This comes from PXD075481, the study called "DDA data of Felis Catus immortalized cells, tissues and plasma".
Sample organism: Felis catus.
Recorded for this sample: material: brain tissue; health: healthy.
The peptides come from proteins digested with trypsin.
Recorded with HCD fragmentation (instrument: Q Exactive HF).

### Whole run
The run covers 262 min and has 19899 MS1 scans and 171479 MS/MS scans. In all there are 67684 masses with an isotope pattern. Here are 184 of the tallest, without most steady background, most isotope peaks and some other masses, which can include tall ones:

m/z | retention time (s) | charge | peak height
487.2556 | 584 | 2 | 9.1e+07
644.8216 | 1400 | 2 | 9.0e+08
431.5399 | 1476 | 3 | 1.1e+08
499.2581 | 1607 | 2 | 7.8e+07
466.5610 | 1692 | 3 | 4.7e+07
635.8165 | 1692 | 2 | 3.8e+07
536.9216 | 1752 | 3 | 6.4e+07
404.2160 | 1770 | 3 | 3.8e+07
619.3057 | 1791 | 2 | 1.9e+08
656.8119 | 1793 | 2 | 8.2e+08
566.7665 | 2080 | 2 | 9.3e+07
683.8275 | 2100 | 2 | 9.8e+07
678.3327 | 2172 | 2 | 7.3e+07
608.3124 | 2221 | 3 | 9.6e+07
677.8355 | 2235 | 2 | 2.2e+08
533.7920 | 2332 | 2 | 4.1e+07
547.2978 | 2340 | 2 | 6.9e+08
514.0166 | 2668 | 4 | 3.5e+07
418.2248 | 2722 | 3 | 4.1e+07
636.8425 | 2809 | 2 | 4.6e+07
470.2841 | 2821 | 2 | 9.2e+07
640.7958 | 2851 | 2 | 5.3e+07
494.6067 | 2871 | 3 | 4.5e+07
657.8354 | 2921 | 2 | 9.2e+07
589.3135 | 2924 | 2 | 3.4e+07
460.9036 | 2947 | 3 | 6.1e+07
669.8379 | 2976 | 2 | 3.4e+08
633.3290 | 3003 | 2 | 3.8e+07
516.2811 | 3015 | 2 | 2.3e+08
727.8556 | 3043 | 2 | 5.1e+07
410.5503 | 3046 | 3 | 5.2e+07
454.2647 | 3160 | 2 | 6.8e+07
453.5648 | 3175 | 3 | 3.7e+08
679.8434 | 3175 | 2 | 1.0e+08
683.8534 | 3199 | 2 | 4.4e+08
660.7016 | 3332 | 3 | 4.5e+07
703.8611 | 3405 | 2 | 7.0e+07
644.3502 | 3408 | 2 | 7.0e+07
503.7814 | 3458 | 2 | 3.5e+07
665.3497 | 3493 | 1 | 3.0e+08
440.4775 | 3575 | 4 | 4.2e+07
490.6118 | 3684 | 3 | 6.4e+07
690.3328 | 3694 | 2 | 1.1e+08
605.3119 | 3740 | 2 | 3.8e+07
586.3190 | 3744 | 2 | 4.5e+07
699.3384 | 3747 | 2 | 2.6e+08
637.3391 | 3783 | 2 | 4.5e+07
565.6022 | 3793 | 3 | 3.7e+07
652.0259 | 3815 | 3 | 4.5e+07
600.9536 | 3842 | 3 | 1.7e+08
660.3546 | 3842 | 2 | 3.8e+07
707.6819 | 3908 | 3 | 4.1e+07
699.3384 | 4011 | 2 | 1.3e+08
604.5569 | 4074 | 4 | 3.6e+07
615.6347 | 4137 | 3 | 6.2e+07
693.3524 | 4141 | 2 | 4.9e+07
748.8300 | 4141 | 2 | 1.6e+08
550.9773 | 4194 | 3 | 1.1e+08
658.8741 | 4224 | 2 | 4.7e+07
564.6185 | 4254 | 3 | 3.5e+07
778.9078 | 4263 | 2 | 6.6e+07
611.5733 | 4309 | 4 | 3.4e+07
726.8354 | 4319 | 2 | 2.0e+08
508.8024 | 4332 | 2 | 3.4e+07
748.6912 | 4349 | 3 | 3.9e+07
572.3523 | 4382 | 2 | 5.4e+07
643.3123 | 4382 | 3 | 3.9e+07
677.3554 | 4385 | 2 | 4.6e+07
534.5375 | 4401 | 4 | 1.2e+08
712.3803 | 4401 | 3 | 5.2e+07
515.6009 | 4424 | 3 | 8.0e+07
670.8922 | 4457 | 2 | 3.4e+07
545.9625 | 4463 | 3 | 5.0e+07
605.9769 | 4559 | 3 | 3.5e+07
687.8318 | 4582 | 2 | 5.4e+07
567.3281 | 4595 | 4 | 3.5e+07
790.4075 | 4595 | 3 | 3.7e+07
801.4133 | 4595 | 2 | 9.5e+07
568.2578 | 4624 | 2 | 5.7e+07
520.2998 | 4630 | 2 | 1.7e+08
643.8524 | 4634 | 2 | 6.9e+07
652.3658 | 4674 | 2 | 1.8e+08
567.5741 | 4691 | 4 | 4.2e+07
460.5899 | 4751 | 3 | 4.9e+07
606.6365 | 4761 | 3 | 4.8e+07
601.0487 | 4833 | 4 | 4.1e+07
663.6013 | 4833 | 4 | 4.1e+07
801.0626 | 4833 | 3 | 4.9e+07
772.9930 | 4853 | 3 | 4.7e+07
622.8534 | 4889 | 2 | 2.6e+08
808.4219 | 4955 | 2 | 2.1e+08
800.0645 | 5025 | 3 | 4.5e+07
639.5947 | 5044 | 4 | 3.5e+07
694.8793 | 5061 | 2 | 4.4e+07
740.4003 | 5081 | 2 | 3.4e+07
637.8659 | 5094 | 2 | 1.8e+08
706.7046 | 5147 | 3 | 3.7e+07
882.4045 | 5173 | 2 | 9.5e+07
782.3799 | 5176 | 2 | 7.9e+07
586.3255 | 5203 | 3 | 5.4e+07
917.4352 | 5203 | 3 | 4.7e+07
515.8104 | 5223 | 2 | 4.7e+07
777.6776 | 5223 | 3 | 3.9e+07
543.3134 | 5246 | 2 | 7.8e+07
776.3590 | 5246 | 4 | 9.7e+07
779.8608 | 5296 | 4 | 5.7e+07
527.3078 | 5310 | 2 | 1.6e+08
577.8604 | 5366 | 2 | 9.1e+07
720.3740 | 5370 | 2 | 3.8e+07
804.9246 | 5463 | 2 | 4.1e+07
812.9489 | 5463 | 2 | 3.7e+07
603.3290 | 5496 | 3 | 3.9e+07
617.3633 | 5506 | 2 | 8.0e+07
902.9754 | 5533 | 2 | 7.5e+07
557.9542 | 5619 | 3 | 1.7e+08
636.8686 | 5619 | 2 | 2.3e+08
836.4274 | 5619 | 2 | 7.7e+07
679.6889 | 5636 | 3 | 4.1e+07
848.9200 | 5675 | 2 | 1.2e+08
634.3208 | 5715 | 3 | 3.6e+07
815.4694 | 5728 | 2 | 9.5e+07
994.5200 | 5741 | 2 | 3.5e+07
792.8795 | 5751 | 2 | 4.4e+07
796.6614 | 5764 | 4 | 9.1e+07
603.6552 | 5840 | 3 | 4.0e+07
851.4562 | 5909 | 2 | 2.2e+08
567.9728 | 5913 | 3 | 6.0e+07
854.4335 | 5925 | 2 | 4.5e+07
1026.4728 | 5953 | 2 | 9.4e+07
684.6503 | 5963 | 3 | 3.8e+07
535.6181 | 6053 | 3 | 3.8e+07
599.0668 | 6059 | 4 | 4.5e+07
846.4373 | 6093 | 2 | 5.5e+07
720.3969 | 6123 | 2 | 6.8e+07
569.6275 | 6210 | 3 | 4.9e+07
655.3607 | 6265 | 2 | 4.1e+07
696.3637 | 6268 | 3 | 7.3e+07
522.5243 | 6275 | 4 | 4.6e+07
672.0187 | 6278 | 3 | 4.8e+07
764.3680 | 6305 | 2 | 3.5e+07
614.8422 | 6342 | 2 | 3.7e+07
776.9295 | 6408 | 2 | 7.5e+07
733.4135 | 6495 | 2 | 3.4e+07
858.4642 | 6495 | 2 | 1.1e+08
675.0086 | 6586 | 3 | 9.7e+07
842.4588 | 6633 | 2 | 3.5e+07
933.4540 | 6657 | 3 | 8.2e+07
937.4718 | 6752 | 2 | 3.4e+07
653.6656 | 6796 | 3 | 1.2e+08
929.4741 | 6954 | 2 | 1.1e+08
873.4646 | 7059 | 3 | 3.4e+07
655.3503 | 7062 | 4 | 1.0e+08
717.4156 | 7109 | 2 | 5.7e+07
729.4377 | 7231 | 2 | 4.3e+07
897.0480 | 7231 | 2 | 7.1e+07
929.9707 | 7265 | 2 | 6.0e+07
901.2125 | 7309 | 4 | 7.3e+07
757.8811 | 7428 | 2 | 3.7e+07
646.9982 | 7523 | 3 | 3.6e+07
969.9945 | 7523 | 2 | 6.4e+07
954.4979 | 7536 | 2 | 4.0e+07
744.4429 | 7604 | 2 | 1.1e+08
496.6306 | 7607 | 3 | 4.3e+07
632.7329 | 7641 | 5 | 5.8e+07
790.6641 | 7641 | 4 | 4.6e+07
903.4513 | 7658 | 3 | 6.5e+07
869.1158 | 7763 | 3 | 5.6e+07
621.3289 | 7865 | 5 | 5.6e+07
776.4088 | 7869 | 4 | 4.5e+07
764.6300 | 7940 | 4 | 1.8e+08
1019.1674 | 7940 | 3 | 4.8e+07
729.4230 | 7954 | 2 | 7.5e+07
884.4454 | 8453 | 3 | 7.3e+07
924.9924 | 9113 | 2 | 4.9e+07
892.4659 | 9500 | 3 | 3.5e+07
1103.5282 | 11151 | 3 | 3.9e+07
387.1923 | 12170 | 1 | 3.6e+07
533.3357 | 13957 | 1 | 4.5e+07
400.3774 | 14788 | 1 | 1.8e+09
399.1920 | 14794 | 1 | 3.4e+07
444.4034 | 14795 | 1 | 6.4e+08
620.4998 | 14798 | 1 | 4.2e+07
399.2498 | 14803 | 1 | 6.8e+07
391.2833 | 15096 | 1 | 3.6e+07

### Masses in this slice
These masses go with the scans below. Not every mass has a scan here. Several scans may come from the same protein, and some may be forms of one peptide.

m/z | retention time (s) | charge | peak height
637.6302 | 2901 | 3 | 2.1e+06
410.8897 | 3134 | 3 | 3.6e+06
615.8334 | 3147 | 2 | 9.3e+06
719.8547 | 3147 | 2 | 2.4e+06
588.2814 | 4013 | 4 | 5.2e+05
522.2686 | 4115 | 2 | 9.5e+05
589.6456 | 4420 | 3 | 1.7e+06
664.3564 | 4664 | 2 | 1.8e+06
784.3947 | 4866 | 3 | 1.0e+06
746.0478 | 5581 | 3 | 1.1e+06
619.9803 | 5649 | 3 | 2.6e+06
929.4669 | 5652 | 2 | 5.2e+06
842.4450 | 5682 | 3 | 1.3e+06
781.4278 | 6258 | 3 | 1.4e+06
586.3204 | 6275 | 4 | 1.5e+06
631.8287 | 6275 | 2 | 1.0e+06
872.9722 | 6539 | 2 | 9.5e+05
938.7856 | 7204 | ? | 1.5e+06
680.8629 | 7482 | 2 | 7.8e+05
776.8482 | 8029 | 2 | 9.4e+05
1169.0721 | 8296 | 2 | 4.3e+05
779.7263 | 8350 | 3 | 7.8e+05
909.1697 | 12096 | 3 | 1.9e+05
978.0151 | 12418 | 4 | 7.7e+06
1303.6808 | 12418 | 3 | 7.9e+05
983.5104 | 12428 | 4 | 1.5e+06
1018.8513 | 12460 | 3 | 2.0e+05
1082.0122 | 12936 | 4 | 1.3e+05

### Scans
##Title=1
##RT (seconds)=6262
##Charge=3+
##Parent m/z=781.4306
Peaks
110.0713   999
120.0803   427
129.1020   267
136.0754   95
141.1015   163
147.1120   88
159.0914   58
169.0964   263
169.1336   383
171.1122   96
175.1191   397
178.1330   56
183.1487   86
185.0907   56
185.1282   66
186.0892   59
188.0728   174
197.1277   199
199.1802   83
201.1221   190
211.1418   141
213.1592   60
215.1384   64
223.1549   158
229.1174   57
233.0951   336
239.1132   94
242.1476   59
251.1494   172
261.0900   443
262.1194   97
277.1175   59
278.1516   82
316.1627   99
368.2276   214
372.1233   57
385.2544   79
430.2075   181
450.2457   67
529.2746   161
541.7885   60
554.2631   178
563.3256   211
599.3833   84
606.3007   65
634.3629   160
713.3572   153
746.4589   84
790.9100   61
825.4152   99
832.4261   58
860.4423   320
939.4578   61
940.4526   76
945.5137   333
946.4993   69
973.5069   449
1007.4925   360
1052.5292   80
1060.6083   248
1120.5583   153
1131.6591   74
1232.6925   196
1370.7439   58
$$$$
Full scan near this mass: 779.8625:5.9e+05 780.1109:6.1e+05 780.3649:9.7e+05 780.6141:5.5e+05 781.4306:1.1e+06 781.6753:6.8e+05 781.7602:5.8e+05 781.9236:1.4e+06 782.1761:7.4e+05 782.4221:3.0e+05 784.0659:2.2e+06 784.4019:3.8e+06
Peak identities: {"110.07": "imm(H)", "120.08": "imm(F)", "171.11": "b2", "175.12": "y1", "242.15": "b3", "368.23": "y3-NH3", "385.25": "y3", "599.38": "y5", "606.30": "b11^2+", "713.36": "b7", "746.46": "y6", "832.43": "a8", "860.44": "b8", "945.51": "a9", "973.51": "b9", "1060.61": "y9", "1131.66": "y10", "1232.69": "y11"}
Proposed peptide: LGAAERDFIHTASINFLTPLR (very strong, 99%)
Source protein: Endophilin-B2 (SH3GLB2, A0ABI8AJS0)

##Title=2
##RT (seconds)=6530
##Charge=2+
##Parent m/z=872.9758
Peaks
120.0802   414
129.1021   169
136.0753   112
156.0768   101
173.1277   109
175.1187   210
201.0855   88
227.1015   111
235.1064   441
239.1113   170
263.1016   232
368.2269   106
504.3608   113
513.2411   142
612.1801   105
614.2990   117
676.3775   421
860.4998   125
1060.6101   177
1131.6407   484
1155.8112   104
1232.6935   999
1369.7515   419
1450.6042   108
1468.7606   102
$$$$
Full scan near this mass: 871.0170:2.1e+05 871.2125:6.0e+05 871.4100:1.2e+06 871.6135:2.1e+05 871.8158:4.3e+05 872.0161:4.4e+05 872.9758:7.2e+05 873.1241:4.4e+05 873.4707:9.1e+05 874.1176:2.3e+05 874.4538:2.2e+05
Relative to scan 1, the neutral mass is about 597.33 Da lighter. Recurring here: that scan's y1, y9, y10 and y11. Shifted by that mass: scan 1's b8 to 263.10 (b2 here).
Peak identities: {"120.08": "imm(F)", "175.12": "y1", "235.11": "a2", "239.11": "internal-HT", "263.10": "b2", "368.23": "y3-NH3", "513.24": "b4", "614.30": "b5", "676.38": "y12-H2O^2+", "860.50": "y7", "1060.61": "y9", "1131.64": "y10", "1232.69": "y11", "1369.75": "y12"}
Proposed peptide: DFIHTASINFLTPLR (very strong, 99%)
Source protein: Endophilin-B2 (SH3GLB2, A0ABI8AJS0)

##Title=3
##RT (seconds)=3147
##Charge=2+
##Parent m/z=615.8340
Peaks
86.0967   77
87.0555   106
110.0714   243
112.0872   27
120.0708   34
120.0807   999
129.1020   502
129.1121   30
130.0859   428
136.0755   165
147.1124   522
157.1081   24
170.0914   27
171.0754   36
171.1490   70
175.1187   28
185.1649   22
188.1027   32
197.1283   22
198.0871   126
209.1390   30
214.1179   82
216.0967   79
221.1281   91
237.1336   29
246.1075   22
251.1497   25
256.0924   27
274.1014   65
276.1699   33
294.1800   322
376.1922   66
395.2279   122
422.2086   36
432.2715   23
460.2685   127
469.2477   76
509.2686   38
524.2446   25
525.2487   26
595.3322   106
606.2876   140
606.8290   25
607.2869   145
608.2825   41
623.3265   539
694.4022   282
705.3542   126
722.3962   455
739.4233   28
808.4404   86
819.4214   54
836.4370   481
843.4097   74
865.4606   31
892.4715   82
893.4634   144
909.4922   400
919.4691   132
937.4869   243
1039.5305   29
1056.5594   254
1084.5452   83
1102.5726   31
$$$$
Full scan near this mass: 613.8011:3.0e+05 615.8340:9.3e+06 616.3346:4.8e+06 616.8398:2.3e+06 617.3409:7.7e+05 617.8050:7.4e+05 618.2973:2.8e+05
Peak identities: {"87.06": "imm(N)", "112.09": "imm(R-NH3)", "120.08": "imm(F)", "129.10": "y1-H2O", "129.11": "a1", "130.09": "y1-NH3", "136.08": "imm(Y)", "147.11": "y1", "188.10": "internal-NT-CO", "198.09": "internal-NT-H2O", "214.12": "internal-VN", "216.10": "internal-NT", "276.17": "y2-H2O", "294.18": "y2", "395.23": "y3", "432.27": "a4", "460.27": "b4", "469.25": "b8^2+", "509.27": "y4", "595.33": "a5", "606.83": "prec-H2O^2+", "623.33": "b5", "694.40": "a6", "722.40": "b6", "808.44": "a7", "819.42": "b7-NH3", "836.44": "b7", "909.49": "a8", "919.47": "b8-H2O", "937.49": "b8", "1056.56": "y9-H2O", "1084.55": "b9"}
Proposed peptide: RVGFYVNTFK (very strong, 99%)
Source protein: Amphiphysin (AMPH, A0ABI7X3D8)

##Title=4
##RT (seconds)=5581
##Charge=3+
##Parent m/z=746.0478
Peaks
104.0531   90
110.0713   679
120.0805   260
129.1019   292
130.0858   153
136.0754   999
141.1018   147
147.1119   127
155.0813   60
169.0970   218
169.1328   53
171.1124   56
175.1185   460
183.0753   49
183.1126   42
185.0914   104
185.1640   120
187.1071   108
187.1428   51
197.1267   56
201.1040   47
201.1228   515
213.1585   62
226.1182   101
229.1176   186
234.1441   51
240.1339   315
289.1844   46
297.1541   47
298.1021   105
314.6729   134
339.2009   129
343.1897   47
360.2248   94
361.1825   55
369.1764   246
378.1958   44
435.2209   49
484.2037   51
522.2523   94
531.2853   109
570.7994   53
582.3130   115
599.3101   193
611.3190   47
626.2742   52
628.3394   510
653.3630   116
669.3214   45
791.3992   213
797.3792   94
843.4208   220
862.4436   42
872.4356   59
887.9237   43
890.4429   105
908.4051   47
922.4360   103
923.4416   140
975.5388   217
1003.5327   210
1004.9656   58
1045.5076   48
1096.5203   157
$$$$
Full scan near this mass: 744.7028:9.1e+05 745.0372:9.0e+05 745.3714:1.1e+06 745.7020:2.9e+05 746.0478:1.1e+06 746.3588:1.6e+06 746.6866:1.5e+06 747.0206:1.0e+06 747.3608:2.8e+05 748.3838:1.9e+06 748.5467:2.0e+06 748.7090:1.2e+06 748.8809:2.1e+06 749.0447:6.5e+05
Peak identities: {"110.07": "imm(H)", "120.08": "imm(F)", "129.10": "y1-H2O", "130.09": "y1-NH3", "136.08": "imm(Y)", "147.11": "y1", "234.14": "y2", "343.19": "b2", "378.20": "y4", "435.22": "y5", "522.25": "y6", "570.80": "b9^2+", "599.31": "b10^2+", "669.32": "y7", "797.38": "y9", "872.44": "b7-H2O", "890.44": "b7", "908.41": "y10-H2O", "975.54": "a8", "1003.53": "b8", "1045.51": "b20^2+", "1096.52": "y12"}
Proposed peptide: WRYPSLSLHGIEGAFSGSGSK (very strong, 99%)
Source protein: Cytosolic non-specific dipeptidase (CNDP2, A0ABI7X4T6)

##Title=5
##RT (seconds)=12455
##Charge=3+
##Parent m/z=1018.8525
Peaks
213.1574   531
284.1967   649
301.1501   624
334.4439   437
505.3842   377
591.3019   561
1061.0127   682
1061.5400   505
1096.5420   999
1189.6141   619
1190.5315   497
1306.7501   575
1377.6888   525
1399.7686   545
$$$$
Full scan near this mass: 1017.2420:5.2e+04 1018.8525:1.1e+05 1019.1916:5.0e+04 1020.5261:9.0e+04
Peak identities: {"213.16": "internal-VL", "284.20": "internal-AVL", "301.15": "b3", "591.30": "y4", "1096.54": "y20^2+", "1189.61": "y22^2+", "1377.69": "y12"}
Proposed peptide: TAQFDISVASEIMAVLALTGSLEDMRER at M+1 (weak, 60%); or other (weak, 40%)
Source protein: C-1-tetrahydrofolate synthase, cytoplasmic (MTHFD1, A0ABI8A560), if the peptide is right

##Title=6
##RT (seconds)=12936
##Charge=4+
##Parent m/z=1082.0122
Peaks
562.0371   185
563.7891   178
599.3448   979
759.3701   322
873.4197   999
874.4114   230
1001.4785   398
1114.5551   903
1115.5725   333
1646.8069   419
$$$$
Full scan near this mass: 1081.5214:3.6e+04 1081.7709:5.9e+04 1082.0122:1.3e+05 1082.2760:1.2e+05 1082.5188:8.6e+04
Peak identities: {"599.34": "y5", "759.37": "y6", "873.42": "y7", "1001.48": "y8", "1114.56": "y9", "1646.81": "b14"}
Proposed peptide: FLGPEIFFHPEFANPDFMESISDVVDEVIQNC[Carbamidomethyl]PIDVR at M+2 (weak, 45%); or FLGPEIFFHPEFAN[Deamidated]PDFMESISDVVDEVIQNC[Carbamidomethyl]PIDVR at M+1 (very weak, 15%); or other (weak, 40%)
A deamidated peptide is hard to tell from a heavier isotope of the unmodified one.
Source protein: Actin related protein 3B (ACTR3B, A0ABI7VQM3), if the peptide is right

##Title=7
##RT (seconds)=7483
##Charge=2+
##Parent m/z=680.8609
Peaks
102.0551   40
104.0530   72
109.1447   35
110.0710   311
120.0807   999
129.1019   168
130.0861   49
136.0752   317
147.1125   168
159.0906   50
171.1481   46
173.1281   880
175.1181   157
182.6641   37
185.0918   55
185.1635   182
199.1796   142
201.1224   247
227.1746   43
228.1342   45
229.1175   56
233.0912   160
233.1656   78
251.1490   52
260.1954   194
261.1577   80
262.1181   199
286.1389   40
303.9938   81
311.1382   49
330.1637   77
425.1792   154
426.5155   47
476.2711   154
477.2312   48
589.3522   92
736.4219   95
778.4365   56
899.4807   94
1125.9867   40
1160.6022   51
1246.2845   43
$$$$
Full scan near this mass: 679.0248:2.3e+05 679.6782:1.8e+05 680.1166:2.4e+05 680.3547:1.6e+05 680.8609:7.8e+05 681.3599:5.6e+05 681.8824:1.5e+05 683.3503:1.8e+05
Peak identities: {"120.08": "imm(F)", "129.10": "y1-H2O", "130.09": "y1-NH3", "136.08": "imm(Y)", "147.11": "y1", "173.13": "a2", "201.12": "b2", "229.12": "internal-DL", "233.17": "internal-LF-CO", "260.20": "y2", "261.16": "internal-LF", "262.12": "internal-FN", "311.14": "internal-YF", "330.16": "internal-LTD", "425.18": "internal-FNY", "476.27": "y4", "477.23": "internal-FLTD", "589.35": "y5", "736.42": "y6", "899.48": "y7", "1160.60": "y9"}
Proposed peptide: SLFNYFLTDLK (very strong, 99%)
Source protein: Fructose-2,6-bisphosphatase TIGAR (TIGAR, A0ABI7XES6)

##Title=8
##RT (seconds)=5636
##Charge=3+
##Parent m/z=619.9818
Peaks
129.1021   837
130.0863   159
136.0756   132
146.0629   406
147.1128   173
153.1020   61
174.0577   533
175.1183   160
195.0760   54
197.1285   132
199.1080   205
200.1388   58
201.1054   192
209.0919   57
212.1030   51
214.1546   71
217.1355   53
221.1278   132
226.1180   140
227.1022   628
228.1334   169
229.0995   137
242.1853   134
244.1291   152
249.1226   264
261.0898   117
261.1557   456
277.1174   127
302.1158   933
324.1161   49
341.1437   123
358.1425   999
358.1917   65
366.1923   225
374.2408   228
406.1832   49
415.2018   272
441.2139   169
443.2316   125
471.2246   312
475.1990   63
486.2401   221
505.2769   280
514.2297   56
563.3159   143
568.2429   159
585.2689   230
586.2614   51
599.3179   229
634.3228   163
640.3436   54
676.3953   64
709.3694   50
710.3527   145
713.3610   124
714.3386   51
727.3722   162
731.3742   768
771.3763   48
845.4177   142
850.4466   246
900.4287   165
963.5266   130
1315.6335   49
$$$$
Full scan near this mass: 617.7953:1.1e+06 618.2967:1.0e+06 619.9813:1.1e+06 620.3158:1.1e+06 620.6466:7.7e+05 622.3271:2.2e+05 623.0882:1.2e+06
Peak identities: {"129.10": "y1-H2O", "130.09": "y1-NH3", "146.06": "a1", "147.11": "y1", "174.06": "b1", "199.11": "internal-PE-CO", "200.14": "internal-IN-CO", "201.11": "internal-PM-CO", "209.09": "internal-PE-H2O", "212.10": "internal-NP", "227.10": "internal-PE", "228.13": "internal-IN", "229.10": "internal-PM", "242.19": "internal-LK", "244.13": "y2-NH3", "261.09": "internal-ME", "261.16": "y2", "302.12": "b2", "341.14": "internal-NPE", "358.14": "internal-PME", "366.19": "y6^2+", "374.24": "y3", "415.20": "b3", "471.22": "internal-PMEI", "486.24": "internal-KPME", "505.28": "y4", "585.27": "internal-PMEIN", "634.32": "y5", "640.34": "b5", "713.36": "y6-H2O", "714.34": "y6-NH3", "731.37": "y6", "845.42": "y7", "900.43": "b7", "1315.63": "y11"}
Proposed peptide: [Acetyl]-MQLKPMEINPEMLNK (very strong, 99%)
Source protein: Ubiquitin carboxyl-terminal hydrolase (UCHL1, A0ABI7ZPN9)

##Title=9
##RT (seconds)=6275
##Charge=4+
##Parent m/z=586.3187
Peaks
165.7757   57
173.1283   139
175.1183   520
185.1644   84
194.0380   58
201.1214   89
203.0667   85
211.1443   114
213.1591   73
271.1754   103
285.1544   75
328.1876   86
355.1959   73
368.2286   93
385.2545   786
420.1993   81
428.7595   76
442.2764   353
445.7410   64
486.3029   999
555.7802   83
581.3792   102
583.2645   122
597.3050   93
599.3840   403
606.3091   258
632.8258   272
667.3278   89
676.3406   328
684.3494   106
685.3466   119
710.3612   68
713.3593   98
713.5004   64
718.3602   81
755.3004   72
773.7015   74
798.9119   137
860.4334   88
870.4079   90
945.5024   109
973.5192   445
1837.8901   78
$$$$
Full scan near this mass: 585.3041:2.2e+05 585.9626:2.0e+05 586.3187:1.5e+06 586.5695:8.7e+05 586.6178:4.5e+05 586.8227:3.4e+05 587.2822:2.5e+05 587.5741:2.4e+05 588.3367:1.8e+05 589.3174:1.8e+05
Same neutral mass as scan 1, at another charge and at about the same time. The peaks in common include scan 1's b7, b8, b9, b11^2+, y1, y3 and y5.
Peak identities: {"173.13": "internal-SI-CO", "175.12": "y1", "201.12": "internal-SI", "211.14": "internal-PL", "271.18": "y2-NH3", "368.23": "y3-NH3", "385.25": "y3", "486.30": "y4", "555.78": "b10^2+", "581.38": "y5-H2O", "597.31": "b11-H2O^2+", "599.38": "y5", "606.31": "b11^2+", "632.83": "b12-H2O^2+", "676.34": "b13-H2O^2+", "685.35": "b13^2+", "713.36": "b7", "798.91": "b15^2+", "860.43": "b8", "973.52": "b9"}
Proposed peptide: LGAAERDFIHTASINFLTPLR (very strong, 99%)
Source protein: Endophilin-B2 (SH3GLB2, A0ABI8AJS0)

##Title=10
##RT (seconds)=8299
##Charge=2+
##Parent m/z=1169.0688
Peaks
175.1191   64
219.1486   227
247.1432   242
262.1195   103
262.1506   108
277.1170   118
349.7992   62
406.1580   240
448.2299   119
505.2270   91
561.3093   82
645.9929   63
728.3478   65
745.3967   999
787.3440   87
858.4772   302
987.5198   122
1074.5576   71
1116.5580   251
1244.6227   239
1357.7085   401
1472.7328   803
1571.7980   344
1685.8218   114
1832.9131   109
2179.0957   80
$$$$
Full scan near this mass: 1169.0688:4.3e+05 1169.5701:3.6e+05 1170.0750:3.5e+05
Peak identities: {"175.12": "y1", "219.15": "a2", "247.14": "b2", "262.12": "internal-FN", "262.15": "y2", "277.12": "internal-FE", "406.16": "internal-FEE", "448.23": "y3", "505.23": "b4", "561.31": "y4", "728.35": "y12-NH3^2+", "745.40": "y6", "858.48": "y7", "987.52": "y8", "1116.56": "y9", "1244.62": "y10", "1357.71": "y11", "1472.73": "y12", "1571.80": "y13", "1832.91": "y15"}
Proposed peptide: VFEEFNVDLQEELPSLWSR (very strong, 99%)
Source protein: Amphiphysin (AMPH, A0ABI7X3D8)

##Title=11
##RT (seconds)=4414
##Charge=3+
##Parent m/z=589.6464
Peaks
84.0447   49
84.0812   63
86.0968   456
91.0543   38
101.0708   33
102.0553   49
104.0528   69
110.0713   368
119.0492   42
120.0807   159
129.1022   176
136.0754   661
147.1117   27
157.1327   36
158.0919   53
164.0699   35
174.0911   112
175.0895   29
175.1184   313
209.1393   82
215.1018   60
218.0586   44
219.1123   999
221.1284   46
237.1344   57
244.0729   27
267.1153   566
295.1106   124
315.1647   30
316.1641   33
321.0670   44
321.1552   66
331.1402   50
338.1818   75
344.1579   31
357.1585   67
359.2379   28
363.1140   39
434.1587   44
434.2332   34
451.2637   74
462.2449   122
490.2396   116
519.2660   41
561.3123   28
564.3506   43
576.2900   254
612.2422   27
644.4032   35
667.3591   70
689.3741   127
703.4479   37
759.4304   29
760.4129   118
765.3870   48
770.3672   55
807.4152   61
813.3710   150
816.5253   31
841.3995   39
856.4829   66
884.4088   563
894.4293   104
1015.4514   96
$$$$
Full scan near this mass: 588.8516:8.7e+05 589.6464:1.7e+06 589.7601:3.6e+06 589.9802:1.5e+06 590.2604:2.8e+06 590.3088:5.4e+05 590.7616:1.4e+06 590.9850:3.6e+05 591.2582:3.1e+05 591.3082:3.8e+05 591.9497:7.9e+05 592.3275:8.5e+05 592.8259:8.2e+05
Peak identities: {"84.04": "imm(E-H2O)", "86.10": "imm(L/I)", "101.07": "imm(Q)", "102.06": "imm(E)", "110.07": "imm(H)", "158.09": "y1-NH3", "175.12": "y1", "331.14": "internal-LGC[Carbamidomethyl]", "338.18": "internal-TVH", "359.24": "y3", "451.26": "b4", "519.27": "y4", "576.29": "y5", "689.37": "y6", "760.41": "y7", "765.39": "b7", "894.43": "b8"}
Proposed peptide: LTVHEGQELALGC[Carbamidomethyl]LAR (very strong, 99%)
Source protein: Ig-like domain-containing protein (IGSF8, A0ABI7WWK5)

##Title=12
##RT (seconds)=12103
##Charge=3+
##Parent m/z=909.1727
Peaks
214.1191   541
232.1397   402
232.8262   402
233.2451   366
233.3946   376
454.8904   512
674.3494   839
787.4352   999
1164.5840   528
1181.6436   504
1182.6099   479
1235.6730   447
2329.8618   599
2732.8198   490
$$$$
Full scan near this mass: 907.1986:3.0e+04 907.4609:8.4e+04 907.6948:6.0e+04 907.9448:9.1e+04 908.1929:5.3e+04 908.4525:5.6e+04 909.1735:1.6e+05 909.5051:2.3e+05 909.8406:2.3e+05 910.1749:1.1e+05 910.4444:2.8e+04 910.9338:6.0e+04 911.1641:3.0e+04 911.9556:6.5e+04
Peak identities: {"214.12": "b2", "232.14": "y2", "674.35": "y6", "787.44": "y7", "1164.58": "b10-NH3", "1181.64": "b10", "1235.67": "y11"}
Proposed peptide: VNIQDFIHLTPVLTSFILNQVTGR (strong, 90%)
Source protein: L-serine ammonia-lyase (SRR, A0ABI8AIH8)

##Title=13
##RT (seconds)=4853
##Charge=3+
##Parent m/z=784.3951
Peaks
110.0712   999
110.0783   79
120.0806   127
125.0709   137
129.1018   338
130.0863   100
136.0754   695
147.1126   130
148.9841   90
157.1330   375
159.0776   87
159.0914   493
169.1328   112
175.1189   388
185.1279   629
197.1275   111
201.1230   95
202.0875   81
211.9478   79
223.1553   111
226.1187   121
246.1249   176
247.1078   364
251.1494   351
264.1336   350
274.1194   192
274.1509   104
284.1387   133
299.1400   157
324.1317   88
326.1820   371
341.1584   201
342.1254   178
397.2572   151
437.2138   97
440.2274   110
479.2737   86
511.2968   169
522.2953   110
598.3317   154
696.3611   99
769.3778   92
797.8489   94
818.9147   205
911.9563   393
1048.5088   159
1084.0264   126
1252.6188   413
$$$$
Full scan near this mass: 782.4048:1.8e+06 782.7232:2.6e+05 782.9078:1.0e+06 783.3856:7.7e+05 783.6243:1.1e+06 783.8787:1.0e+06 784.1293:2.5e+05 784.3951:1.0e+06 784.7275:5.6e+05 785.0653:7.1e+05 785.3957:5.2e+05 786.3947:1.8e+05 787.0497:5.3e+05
Peak identities: {"157.13": "a2", "159.09": "imm(W)", "175.12": "y1", "185.13": "b2", "326.18": "y3-NH3", "511.30": "y5", "598.33": "y6", "769.38": "y14^2+", "818.91": "y15^2+", "911.96": "y16^2+", "1048.51": "y18^2+", "1084.03": "y19^2+", "1252.62": "y12"}
Proposed peptide: LAASWWVERPEEGELSPAPAR (strong, 90%)
Source protein: Ig-like domain-containing protein (IGSF8, A0ABI7WWK5)

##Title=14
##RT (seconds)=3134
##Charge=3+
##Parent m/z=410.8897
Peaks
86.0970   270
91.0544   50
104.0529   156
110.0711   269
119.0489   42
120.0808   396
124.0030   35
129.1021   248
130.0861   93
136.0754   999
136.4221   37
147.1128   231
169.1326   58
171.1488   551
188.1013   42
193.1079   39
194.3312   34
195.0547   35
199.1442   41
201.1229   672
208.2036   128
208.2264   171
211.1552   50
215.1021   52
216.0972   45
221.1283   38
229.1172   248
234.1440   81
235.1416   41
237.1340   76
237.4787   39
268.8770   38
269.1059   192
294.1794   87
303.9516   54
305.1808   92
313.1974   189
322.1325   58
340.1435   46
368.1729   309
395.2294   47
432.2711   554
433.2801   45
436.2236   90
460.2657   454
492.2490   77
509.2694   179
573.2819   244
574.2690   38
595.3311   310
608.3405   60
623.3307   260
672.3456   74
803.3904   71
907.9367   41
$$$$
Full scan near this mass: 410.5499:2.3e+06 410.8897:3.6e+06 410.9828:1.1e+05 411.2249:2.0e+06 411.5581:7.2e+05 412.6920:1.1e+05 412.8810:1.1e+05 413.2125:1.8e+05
The same neutral mass as scan 3, in a different charge state and at about the same time. Shared peaks include that scan's b4, b5, y1, y2, y3 and y4.
Peak identities: {"120.08": "b2-NH3^2+", "129.10": "y1-H2O", "130.09": "y1-NH3", "136.08": "imm(Y)", "147.11": "y1", "294.18": "y2", "313.20": "b3", "395.23": "y3", "432.27": "a4", "460.27": "b4", "492.25": "y4-NH3", "509.27": "y4", "595.33": "a5", "608.34": "y5", "623.33": "b5"}
Proposed peptide: RVGFYVNTFK (very strong, 99%)
Source protein: Amphiphysin (AMPH, A0ABI7X3D8)

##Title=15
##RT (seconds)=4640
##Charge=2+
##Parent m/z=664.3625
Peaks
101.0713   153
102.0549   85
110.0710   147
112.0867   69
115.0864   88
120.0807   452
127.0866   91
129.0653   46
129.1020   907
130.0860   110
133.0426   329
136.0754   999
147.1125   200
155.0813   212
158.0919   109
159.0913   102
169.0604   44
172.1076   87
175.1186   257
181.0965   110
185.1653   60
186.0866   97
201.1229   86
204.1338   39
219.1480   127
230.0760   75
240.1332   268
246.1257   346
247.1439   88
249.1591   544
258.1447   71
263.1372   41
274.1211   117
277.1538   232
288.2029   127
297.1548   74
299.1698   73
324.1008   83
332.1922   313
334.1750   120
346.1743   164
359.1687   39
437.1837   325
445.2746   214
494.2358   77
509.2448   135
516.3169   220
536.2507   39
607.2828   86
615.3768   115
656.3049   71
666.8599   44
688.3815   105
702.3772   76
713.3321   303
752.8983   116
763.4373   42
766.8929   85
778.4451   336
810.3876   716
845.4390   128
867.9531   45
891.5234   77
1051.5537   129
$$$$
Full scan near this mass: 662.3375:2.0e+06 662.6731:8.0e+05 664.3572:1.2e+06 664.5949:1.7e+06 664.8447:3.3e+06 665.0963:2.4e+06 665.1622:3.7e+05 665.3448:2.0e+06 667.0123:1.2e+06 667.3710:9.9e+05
Peak identities: {"101.07": "imm(Q)", "129.10": "y1-H2O", "130.09": "y1-NH3", "133.04": "imm(C(cam))", "136.08": "imm(Y)", "147.11": "y1", "249.16": "a2", "258.14": "y2-NH3", "277.15": "b2", "299.17": "internal-IGQ", "332.19": "y3", "334.18": "internal-YVA", "437.18": "b3", "445.27": "y4", "516.32": "y5", "536.25": "internal-C[Carbamidomethyl]IYV", "615.38": "y6", "713.33": "b5", "778.45": "y7", "891.52": "y8", "1051.55": "y9"}
Proposed peptide: LYC[Carbamidomethyl]IYVAIGQK (very strong, 99%)
Source protein: ATP synthase subunit alpha (ATP5F1A, A0ABI7YD11)

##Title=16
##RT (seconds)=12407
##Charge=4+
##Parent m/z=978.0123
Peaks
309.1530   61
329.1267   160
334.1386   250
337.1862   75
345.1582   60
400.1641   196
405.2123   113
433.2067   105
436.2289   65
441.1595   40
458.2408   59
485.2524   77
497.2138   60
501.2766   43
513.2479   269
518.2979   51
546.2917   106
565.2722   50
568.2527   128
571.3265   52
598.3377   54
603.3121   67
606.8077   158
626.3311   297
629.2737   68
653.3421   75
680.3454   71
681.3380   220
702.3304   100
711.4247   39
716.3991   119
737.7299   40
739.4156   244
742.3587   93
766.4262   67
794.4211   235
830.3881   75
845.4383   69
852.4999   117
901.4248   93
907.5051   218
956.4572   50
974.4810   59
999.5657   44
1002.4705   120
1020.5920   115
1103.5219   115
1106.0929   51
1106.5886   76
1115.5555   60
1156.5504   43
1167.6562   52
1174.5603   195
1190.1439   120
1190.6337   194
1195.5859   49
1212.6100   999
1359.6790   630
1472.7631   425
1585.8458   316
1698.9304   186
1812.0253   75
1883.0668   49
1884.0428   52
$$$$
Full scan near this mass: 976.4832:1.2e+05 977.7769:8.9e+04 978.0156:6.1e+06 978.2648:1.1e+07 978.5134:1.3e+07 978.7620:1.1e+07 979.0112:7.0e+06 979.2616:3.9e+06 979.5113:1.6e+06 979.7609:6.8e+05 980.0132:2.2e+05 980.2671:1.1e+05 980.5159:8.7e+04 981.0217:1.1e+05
Peak identities: {"329.13": "internal-PAC[Carbamidomethyl]", "334.14": "b3", "337.19": "internal-PAPA", "345.16": "internal-C[Carbamidomethyl]AL", "400.16": "internal-APAC[Carbamidomethyl]", "405.21": "a4", "433.21": "b4", "436.23": "y3", "458.24": "internal-C[Carbamidomethyl]ALL", "497.21": "internal-PAPAC[Carbamidomethyl]", "513.25": "internal-PAC[Carbamidomethyl]AL", "518.30": "a5", "546.29": "b5", "565.27": "y4", "568.25": "internal-PAPAC[Carbamidomethyl]A", "603.31": "b6", "606.81": "y10^2+", "626.33": "internal-PAC[Carbamidomethyl]ALL", "680.35": "y11^2+", "702.33": "y5", "716.40": "b7", "737.73": "y19^3+", "830.39": "y6", "845.44": "b8", "901.42": "y7", "974.48": "b9", "1002.47": "y8", "1103.52": "b10", "1106.09": "y19^2+", "1106.59": "y19^2+ 13C", "1115.56": "y9", "1156.55": "b11-H2O", "1174.56": "b11", "1190.14": "y21^2+", "1195.59": "y10-NH3", "1212.61": "y10", "1359.68": "y11", "1472.76": "y12", "1585.85": "y13", "1698.93": "y14", "1812.03": "y15", "1883.07": "y16"}
Proposed peptide: FADVLGLEEEALGSVPAPAC[Carbamidomethyl]ALLLLFPLTAQHENFR (very strong, 99%)
Source protein: Ubiquitin carboxyl-terminal hydrolase (UCHL1, A0ABI7ZPN9)

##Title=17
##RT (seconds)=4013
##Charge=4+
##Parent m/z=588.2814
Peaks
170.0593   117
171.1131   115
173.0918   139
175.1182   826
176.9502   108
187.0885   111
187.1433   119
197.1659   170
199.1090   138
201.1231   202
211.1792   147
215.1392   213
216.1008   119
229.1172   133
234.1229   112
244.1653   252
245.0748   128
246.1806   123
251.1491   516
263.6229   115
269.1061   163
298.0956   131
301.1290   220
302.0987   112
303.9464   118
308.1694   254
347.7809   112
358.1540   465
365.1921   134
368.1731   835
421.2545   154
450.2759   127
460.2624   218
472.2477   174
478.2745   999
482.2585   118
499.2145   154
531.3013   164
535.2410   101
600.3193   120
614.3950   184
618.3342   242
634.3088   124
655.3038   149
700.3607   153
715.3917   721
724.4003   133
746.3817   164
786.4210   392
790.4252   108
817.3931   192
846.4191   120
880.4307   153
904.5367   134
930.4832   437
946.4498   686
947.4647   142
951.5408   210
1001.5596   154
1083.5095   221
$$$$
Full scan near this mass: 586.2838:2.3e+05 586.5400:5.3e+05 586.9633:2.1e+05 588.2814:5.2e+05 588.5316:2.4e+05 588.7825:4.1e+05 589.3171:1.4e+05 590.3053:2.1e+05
Peak identities: {"171.11": "internal-GL", "175.12": "y1", "245.07": "internal-ED", "251.15": "b2", "298.10": "internal-HC[Carbamidomethyl]", "301.13": "internal-YH", "302.10": "internal-DEG", "308.17": "b3", "365.19": "internal-HGLG", "421.25": "b4", "460.26": "y3", "478.27": "b5", "531.30": "y4", "600.32": "y5-H2O", "618.33": "y5", "715.39": "y6", "786.42": "y7", "946.45": "y8", "1083.51": "y9"}
Proposed peptide: LHGLGPEDEGVYHC[Carbamidomethyl]APSAWVR (very strong, 99%)
Source protein: Ig-like domain-containing protein (IGSF8, A0ABI7WWK5)

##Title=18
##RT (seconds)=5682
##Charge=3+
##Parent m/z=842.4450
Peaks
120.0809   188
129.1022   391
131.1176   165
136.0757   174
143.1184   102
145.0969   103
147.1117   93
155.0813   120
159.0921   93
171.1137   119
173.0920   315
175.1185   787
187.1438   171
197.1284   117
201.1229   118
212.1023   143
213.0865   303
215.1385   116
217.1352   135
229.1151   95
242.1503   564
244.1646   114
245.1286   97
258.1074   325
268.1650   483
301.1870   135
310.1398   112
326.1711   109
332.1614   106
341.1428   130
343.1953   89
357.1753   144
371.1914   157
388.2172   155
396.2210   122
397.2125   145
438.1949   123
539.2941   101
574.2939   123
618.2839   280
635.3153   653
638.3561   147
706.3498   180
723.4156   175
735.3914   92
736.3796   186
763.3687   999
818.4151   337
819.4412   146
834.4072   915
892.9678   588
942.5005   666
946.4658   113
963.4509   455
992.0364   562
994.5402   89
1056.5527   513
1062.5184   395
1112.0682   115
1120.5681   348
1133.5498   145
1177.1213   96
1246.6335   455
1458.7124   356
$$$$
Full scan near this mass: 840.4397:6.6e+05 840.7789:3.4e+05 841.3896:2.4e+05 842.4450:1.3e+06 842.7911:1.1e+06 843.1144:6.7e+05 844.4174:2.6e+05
Peak identities: {"136.08": "imm(Y)", "143.12": "internal-GL-CO", "145.10": "a2", "155.08": "b2-H2O", "171.11": "internal-GL", "173.09": "b2", "175.12": "y1", "187.14": "internal-TL-CO", "197.13": "internal-TL-H2O", "213.09": "internal-PD", "215.14": "internal-TL", "242.15": "internal-LQ", "258.11": "internal-QE", "268.17": "b3-H2O", "326.17": "internal-PDL", "332.16": "internal-APY", "343.20": "internal-TLQ", "357.18": "internal-QEV", "371.19": "internal-LQE", "396.22": "b4-H2O", "397.21": "b4-NH3", "618.28": "y5-NH3", "635.32": "y5", "706.35": "y6", "763.37": "y7", "834.41": "y8", "892.97": "y17^2+", "942.50": "y18^2+", "963.45": "y9", "992.04": "y19^2+", "994.54": "b20^2+", "1056.55": "y20^2+", "1062.52": "y10", "1112.07": "y21-NH3^2+", "1120.57": "y21^2+", "1133.55": "y11", "1177.12": "y22^2+", "1246.63": "y12", "1458.71": "y14"}
Proposed peptide: ATLQEVVGLRPDLAVEAGAPYAER (very strong, 99%)
Source protein: Ig-like domain-containing protein (IGSF8, A0ABI7WWK5)

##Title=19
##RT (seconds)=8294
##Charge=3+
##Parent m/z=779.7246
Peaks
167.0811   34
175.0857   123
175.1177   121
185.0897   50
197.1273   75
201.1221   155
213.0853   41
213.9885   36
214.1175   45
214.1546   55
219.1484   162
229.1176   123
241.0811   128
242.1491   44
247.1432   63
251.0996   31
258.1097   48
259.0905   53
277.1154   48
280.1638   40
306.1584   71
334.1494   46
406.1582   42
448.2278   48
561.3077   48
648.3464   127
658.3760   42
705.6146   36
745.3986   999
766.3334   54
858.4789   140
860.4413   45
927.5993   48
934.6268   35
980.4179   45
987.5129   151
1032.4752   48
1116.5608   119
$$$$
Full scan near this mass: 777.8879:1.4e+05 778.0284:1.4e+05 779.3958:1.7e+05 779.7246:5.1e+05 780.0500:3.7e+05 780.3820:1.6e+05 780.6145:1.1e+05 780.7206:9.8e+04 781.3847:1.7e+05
Same neutral mass as scan 10, in a different charge state and at about the same time. Recurring here: that scan's b2, y1, y3, y4, y6, y7, y8 and y9.
Peak identities: {"167.08": "internal-PS-H2O", "175.12": "y1", "185.09": "internal-PS", "201.12": "internal-SL", "214.12": "internal-NV", "214.15": "internal-LQ-CO", "219.15": "a2", "229.12": "internal-DL", "241.08": "internal-EE-H2O", "242.15": "internal-LQ", "247.14": "b2", "259.09": "internal-EE", "277.12": "internal-FE", "406.16": "internal-FEE", "448.23": "y3", "561.31": "y4", "648.35": "y5", "745.40": "y6", "766.33": "b6", "858.48": "y7", "980.42": "b8", "987.51": "y8", "1116.56": "y9"}
Proposed peptide: VFEEFNVDLQEELPSLWSR (very strong, 99%)
Source protein: Amphiphysin (AMPH, A0ABI7X3D8)

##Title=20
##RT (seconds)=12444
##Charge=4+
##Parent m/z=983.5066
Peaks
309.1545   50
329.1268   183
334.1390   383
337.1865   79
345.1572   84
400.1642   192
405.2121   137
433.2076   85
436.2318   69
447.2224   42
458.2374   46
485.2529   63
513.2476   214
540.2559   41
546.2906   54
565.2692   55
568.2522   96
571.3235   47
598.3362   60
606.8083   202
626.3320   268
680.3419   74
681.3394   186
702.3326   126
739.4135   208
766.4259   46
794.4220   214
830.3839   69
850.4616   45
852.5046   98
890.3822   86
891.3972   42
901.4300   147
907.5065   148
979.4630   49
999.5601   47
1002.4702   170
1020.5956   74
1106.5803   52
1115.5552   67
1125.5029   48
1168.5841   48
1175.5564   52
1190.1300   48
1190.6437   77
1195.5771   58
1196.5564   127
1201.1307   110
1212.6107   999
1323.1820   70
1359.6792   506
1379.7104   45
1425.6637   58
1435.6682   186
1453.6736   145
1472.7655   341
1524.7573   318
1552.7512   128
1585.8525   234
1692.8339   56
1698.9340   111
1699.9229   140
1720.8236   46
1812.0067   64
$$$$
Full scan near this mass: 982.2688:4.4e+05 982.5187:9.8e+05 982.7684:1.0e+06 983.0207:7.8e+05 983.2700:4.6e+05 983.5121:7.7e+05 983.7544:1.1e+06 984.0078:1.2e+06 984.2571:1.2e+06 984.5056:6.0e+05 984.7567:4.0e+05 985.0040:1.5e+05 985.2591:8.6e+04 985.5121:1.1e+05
Compared with scan 16, this peptide measures about 21.98 Da heavier. Shared peaks include that scan's y10^2+, y11, y11^2+, y12, y13, y14, y15 and y21^2+. Shifted by that mass: that scan's b10 to 1125.50, b11 to 1196.56.
Peak identities: {"329.13": "internal-PAC[Carbamidomethyl]", "334.14": "b3", "337.19": "internal-PAPA", "345.16": "internal-C[Carbamidomethyl]AL", "400.16": "internal-APAC[Carbamidomethyl]", "405.21": "a4", "433.21": "b4", "436.23": "y3", "513.25": "internal-PAC[Carbamidomethyl]AL", "546.29": "b5", "565.27": "y4", "568.25": "internal-PAPAC[Carbamidomethyl]A", "606.81": "y10^2+", "626.33": "internal-PAC[Carbamidomethyl]ALL", "680.34": "y11^2+", "702.33": "y5", "830.38": "y6", "901.43": "y7", "1002.47": "y8", "1115.56": "y9", "1125.50": "b10", "1190.13": "y21^2+", "1195.58": "y10-NH3", "1196.56": "b11", "1212.61": "y10", "1359.68": "y11", "1435.67": "b14-H2O", "1453.67": "b14", "1472.77": "y12", "1524.76": "a15", "1552.75": "b15", "1585.85": "y13", "1692.83": "a17", "1698.93": "y14", "1699.92": "y14 13C", "1720.82": "b17", "1812.01": "y15"}
Proposed peptide: FADVLGLEEEALGSVPAPAC[Carbamidomethyl]ALLLLFPLTAQHENFR + a sodium ion in place of a proton (+21.982 Da) (site open) (strong, 90%)
Source protein: Ubiquitin carboxyl-terminal hydrolase (UCHL1, A0ABI7ZPN9)

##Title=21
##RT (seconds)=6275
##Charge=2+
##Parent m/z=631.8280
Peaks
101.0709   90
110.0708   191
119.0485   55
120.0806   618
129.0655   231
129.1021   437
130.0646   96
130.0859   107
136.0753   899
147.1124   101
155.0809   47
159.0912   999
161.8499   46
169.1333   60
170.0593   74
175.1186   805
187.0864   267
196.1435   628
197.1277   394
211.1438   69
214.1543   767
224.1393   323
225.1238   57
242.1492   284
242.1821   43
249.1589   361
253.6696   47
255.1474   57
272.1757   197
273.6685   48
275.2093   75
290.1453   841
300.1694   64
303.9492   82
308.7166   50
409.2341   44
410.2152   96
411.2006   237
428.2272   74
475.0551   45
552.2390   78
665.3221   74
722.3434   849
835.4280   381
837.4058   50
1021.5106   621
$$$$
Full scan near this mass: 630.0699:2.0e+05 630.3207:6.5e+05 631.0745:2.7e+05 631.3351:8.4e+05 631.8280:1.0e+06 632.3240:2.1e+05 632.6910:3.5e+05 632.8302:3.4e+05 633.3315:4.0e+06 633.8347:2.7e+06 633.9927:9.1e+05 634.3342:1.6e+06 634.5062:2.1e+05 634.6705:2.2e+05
Peak identities: {"101.07": "a1", "120.08": "imm(F)", "159.09": "imm(W)", "175.12": "y1", "214.15": "a2", "224.14": "b2-H2O", "225.12": "b2-NH3", "242.15": "b2", "272.18": "internal-IW-CO", "290.15": "y2", "300.17": "internal-IW", "410.22": "b3-H2O", "411.20": "b3-NH3", "428.23": "b3", "552.24": "y4", "665.32": "y5", "722.34": "y6", "835.43": "y7", "1021.51": "y8"}
Proposed peptide: QIWLGLFDDR (very strong, 99%)
Source protein: ArfGAP with FG repeats 1 (AGFG1, A0ABI7Y3N0)

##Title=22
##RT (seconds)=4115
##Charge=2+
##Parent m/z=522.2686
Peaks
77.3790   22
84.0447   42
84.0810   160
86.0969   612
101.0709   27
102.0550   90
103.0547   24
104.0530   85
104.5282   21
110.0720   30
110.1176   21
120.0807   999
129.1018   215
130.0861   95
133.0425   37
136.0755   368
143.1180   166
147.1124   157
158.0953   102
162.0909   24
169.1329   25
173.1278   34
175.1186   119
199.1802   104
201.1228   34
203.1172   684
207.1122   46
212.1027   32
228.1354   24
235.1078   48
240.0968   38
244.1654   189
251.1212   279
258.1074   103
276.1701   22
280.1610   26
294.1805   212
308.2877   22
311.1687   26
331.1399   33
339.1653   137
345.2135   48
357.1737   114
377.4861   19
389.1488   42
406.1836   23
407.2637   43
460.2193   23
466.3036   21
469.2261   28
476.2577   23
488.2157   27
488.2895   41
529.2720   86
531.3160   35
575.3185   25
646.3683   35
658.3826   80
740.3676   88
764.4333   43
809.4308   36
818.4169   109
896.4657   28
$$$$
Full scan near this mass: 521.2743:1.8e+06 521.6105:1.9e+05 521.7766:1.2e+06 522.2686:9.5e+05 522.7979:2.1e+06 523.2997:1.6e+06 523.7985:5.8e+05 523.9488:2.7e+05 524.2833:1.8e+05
Peak identities: {"120.08": "imm(F)", "136.08": "imm(Y)", "158.10": "y1-NH3", "175.12": "y1", "207.11": "a2", "235.11": "b2", "476.26": "y4", "646.37": "y6", "809.43": "y7", "896.47": "y8"}
Proposed peptide: FSYAVFGPR (very strong, 98%)
Source protein: Ig-like domain-containing protein (IGSF8, A0ABI7WWK5)

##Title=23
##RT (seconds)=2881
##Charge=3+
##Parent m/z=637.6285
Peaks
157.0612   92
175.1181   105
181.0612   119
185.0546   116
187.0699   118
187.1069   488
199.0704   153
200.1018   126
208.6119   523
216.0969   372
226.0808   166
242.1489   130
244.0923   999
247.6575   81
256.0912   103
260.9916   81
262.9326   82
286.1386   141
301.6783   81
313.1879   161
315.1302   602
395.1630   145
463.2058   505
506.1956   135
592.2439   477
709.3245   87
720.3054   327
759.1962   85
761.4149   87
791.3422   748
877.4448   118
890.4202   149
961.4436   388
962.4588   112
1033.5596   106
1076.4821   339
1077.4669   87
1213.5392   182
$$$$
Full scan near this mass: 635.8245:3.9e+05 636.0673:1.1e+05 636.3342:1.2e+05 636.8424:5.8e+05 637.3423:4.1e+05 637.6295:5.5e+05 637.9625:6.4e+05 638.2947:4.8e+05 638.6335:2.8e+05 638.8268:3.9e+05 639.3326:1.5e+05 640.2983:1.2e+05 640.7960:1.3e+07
Peak identities: {"175.12": "y1", "187.07": "internal-DA", "200.10": "internal-QA", "216.10": "a2", "226.08": "b2-H2O", "242.15": "internal-IQ", "244.09": "b2", "286.14": "internal-DAV", "313.19": "internal-AIQ", "315.13": "b3", "395.16": "internal-AAHD", "463.21": "y4", "592.24": "y5", "720.31": "y6", "791.34": "y7", "890.42": "y8", "961.44": "y9", "1076.48": "y10", "1213.54": "y11"}
Proposed peptide: NEAIQAAHDAVAQEGQCR (very strong, 99%)
Source protein: Ubiquitin carboxyl-terminal hydrolase (UCHL1, A0ABI7ZPN9)

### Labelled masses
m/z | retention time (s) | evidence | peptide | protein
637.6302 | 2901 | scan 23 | NEAIQAAHDAVAQEGQCR | UCHL1
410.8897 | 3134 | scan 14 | RVGFYVNTFK | AMPH
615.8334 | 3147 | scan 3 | RVGFYVNTFK | AMPH
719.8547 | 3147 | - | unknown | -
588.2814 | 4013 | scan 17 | LHGLGPEDEGVYHC[Carbamidomethyl]APSAWVR | IGSF8
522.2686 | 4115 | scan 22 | FSYAVFGPR | IGSF8
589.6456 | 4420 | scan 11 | LTVHEGQELALGC[Carbamidomethyl]LAR | IGSF8
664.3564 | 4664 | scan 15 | LYC[Carbamidomethyl]IYVAIGQK | ATP5F1A
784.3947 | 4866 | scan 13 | LAASWWVERPEEGELSPAPAR | IGSF8
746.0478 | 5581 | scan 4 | WRYPSLSLHGIEGAFSGSGSK | CNDP2
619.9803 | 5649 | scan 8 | [Acetyl]-MQLKPMEINPEMLNK | UCHL1
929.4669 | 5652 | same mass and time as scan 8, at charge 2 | [Acetyl]-MQLKPMEINPEMLNK | UCHL1
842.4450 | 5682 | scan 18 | ATLQEVVGLRPDLAVEAGAPYAER | IGSF8
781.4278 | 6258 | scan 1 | LGAAERDFIHTASINFLTPLR | SH3GLB2
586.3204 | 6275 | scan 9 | LGAAERDFIHTASINFLTPLR | SH3GLB2
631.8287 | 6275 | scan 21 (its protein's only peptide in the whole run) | QIWLGLFDDR | AGFG1 (rests on one peptide)
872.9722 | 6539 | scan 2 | DFIHTASINFLTPLR | SH3GLB2
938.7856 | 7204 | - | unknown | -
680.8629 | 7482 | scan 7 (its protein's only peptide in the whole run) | SLFNYFLTDLK | TIGAR (rests on one peptide)
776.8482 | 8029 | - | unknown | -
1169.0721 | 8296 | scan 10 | VFEEFNVDLQEELPSLWSR | AMPH
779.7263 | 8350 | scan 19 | VFEEFNVDLQEELPSLWSR | AMPH
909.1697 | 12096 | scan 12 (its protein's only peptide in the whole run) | VNIQDFIHLTPVLTSFILNQVTGR | SRR (rests on one peptide)
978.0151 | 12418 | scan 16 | FADVLGLEEEALGSVPAPAC[Carbamidomethyl]ALLLLFPLTAQHENFR | UCHL1
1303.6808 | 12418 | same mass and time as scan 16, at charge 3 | FADVLGLEEEALGSVPAPAC[Carbamidomethyl]ALLLLFPLTAQHENFR | UCHL1
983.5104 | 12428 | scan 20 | FADVLGLEEEALGSVPAPAC[Carbamidomethyl]ALLLLFPLTAQHENFR plus a sodium ion in place of a proton (+21.982 Da), site not determined | UCHL1
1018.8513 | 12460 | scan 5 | TAQFDISVASEIMAVLALTGSLEDMRER at M+1 (uncertain) | MTHFD1, if the peptide is right
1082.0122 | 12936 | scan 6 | FLGPEIFFHPEFANPDFMESISDVVDEVIQNC[Carbamidomethyl]PIDVR at M+2 (only a guess) | ACTR3B, if the peptide is right

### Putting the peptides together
- Scans 1, 2 and 9: 2 peptides of Endophilin-B2 (SH3GLB2, A0ABI8AJS0). These scans cover residues 125-145 of its 454 residues.
- Scans 3, 10, 14 and 19: 2 peptides of Amphiphysin (AMPH, A0ABI7X3D8). These scans cover residues 179-207 of its 1258 residues.
- Scans 8, 16, 20 and 23: 3 peptides of Ubiquitin carboxyl-terminal hydrolase (UCHL1, A0ABI7ZPN9). These scans cover residues 125-139, 152-187 and 260-277 of its 347 residues.
- Scans 11, 13, 17, 18 and 22: 5 peptides of Ig-like domain-containing protein (IGSF8, A0ABI7WWK5). These scans cover residues 103-111, 191-206, 231-254, 492-512 and 548-568 of its 665 residues.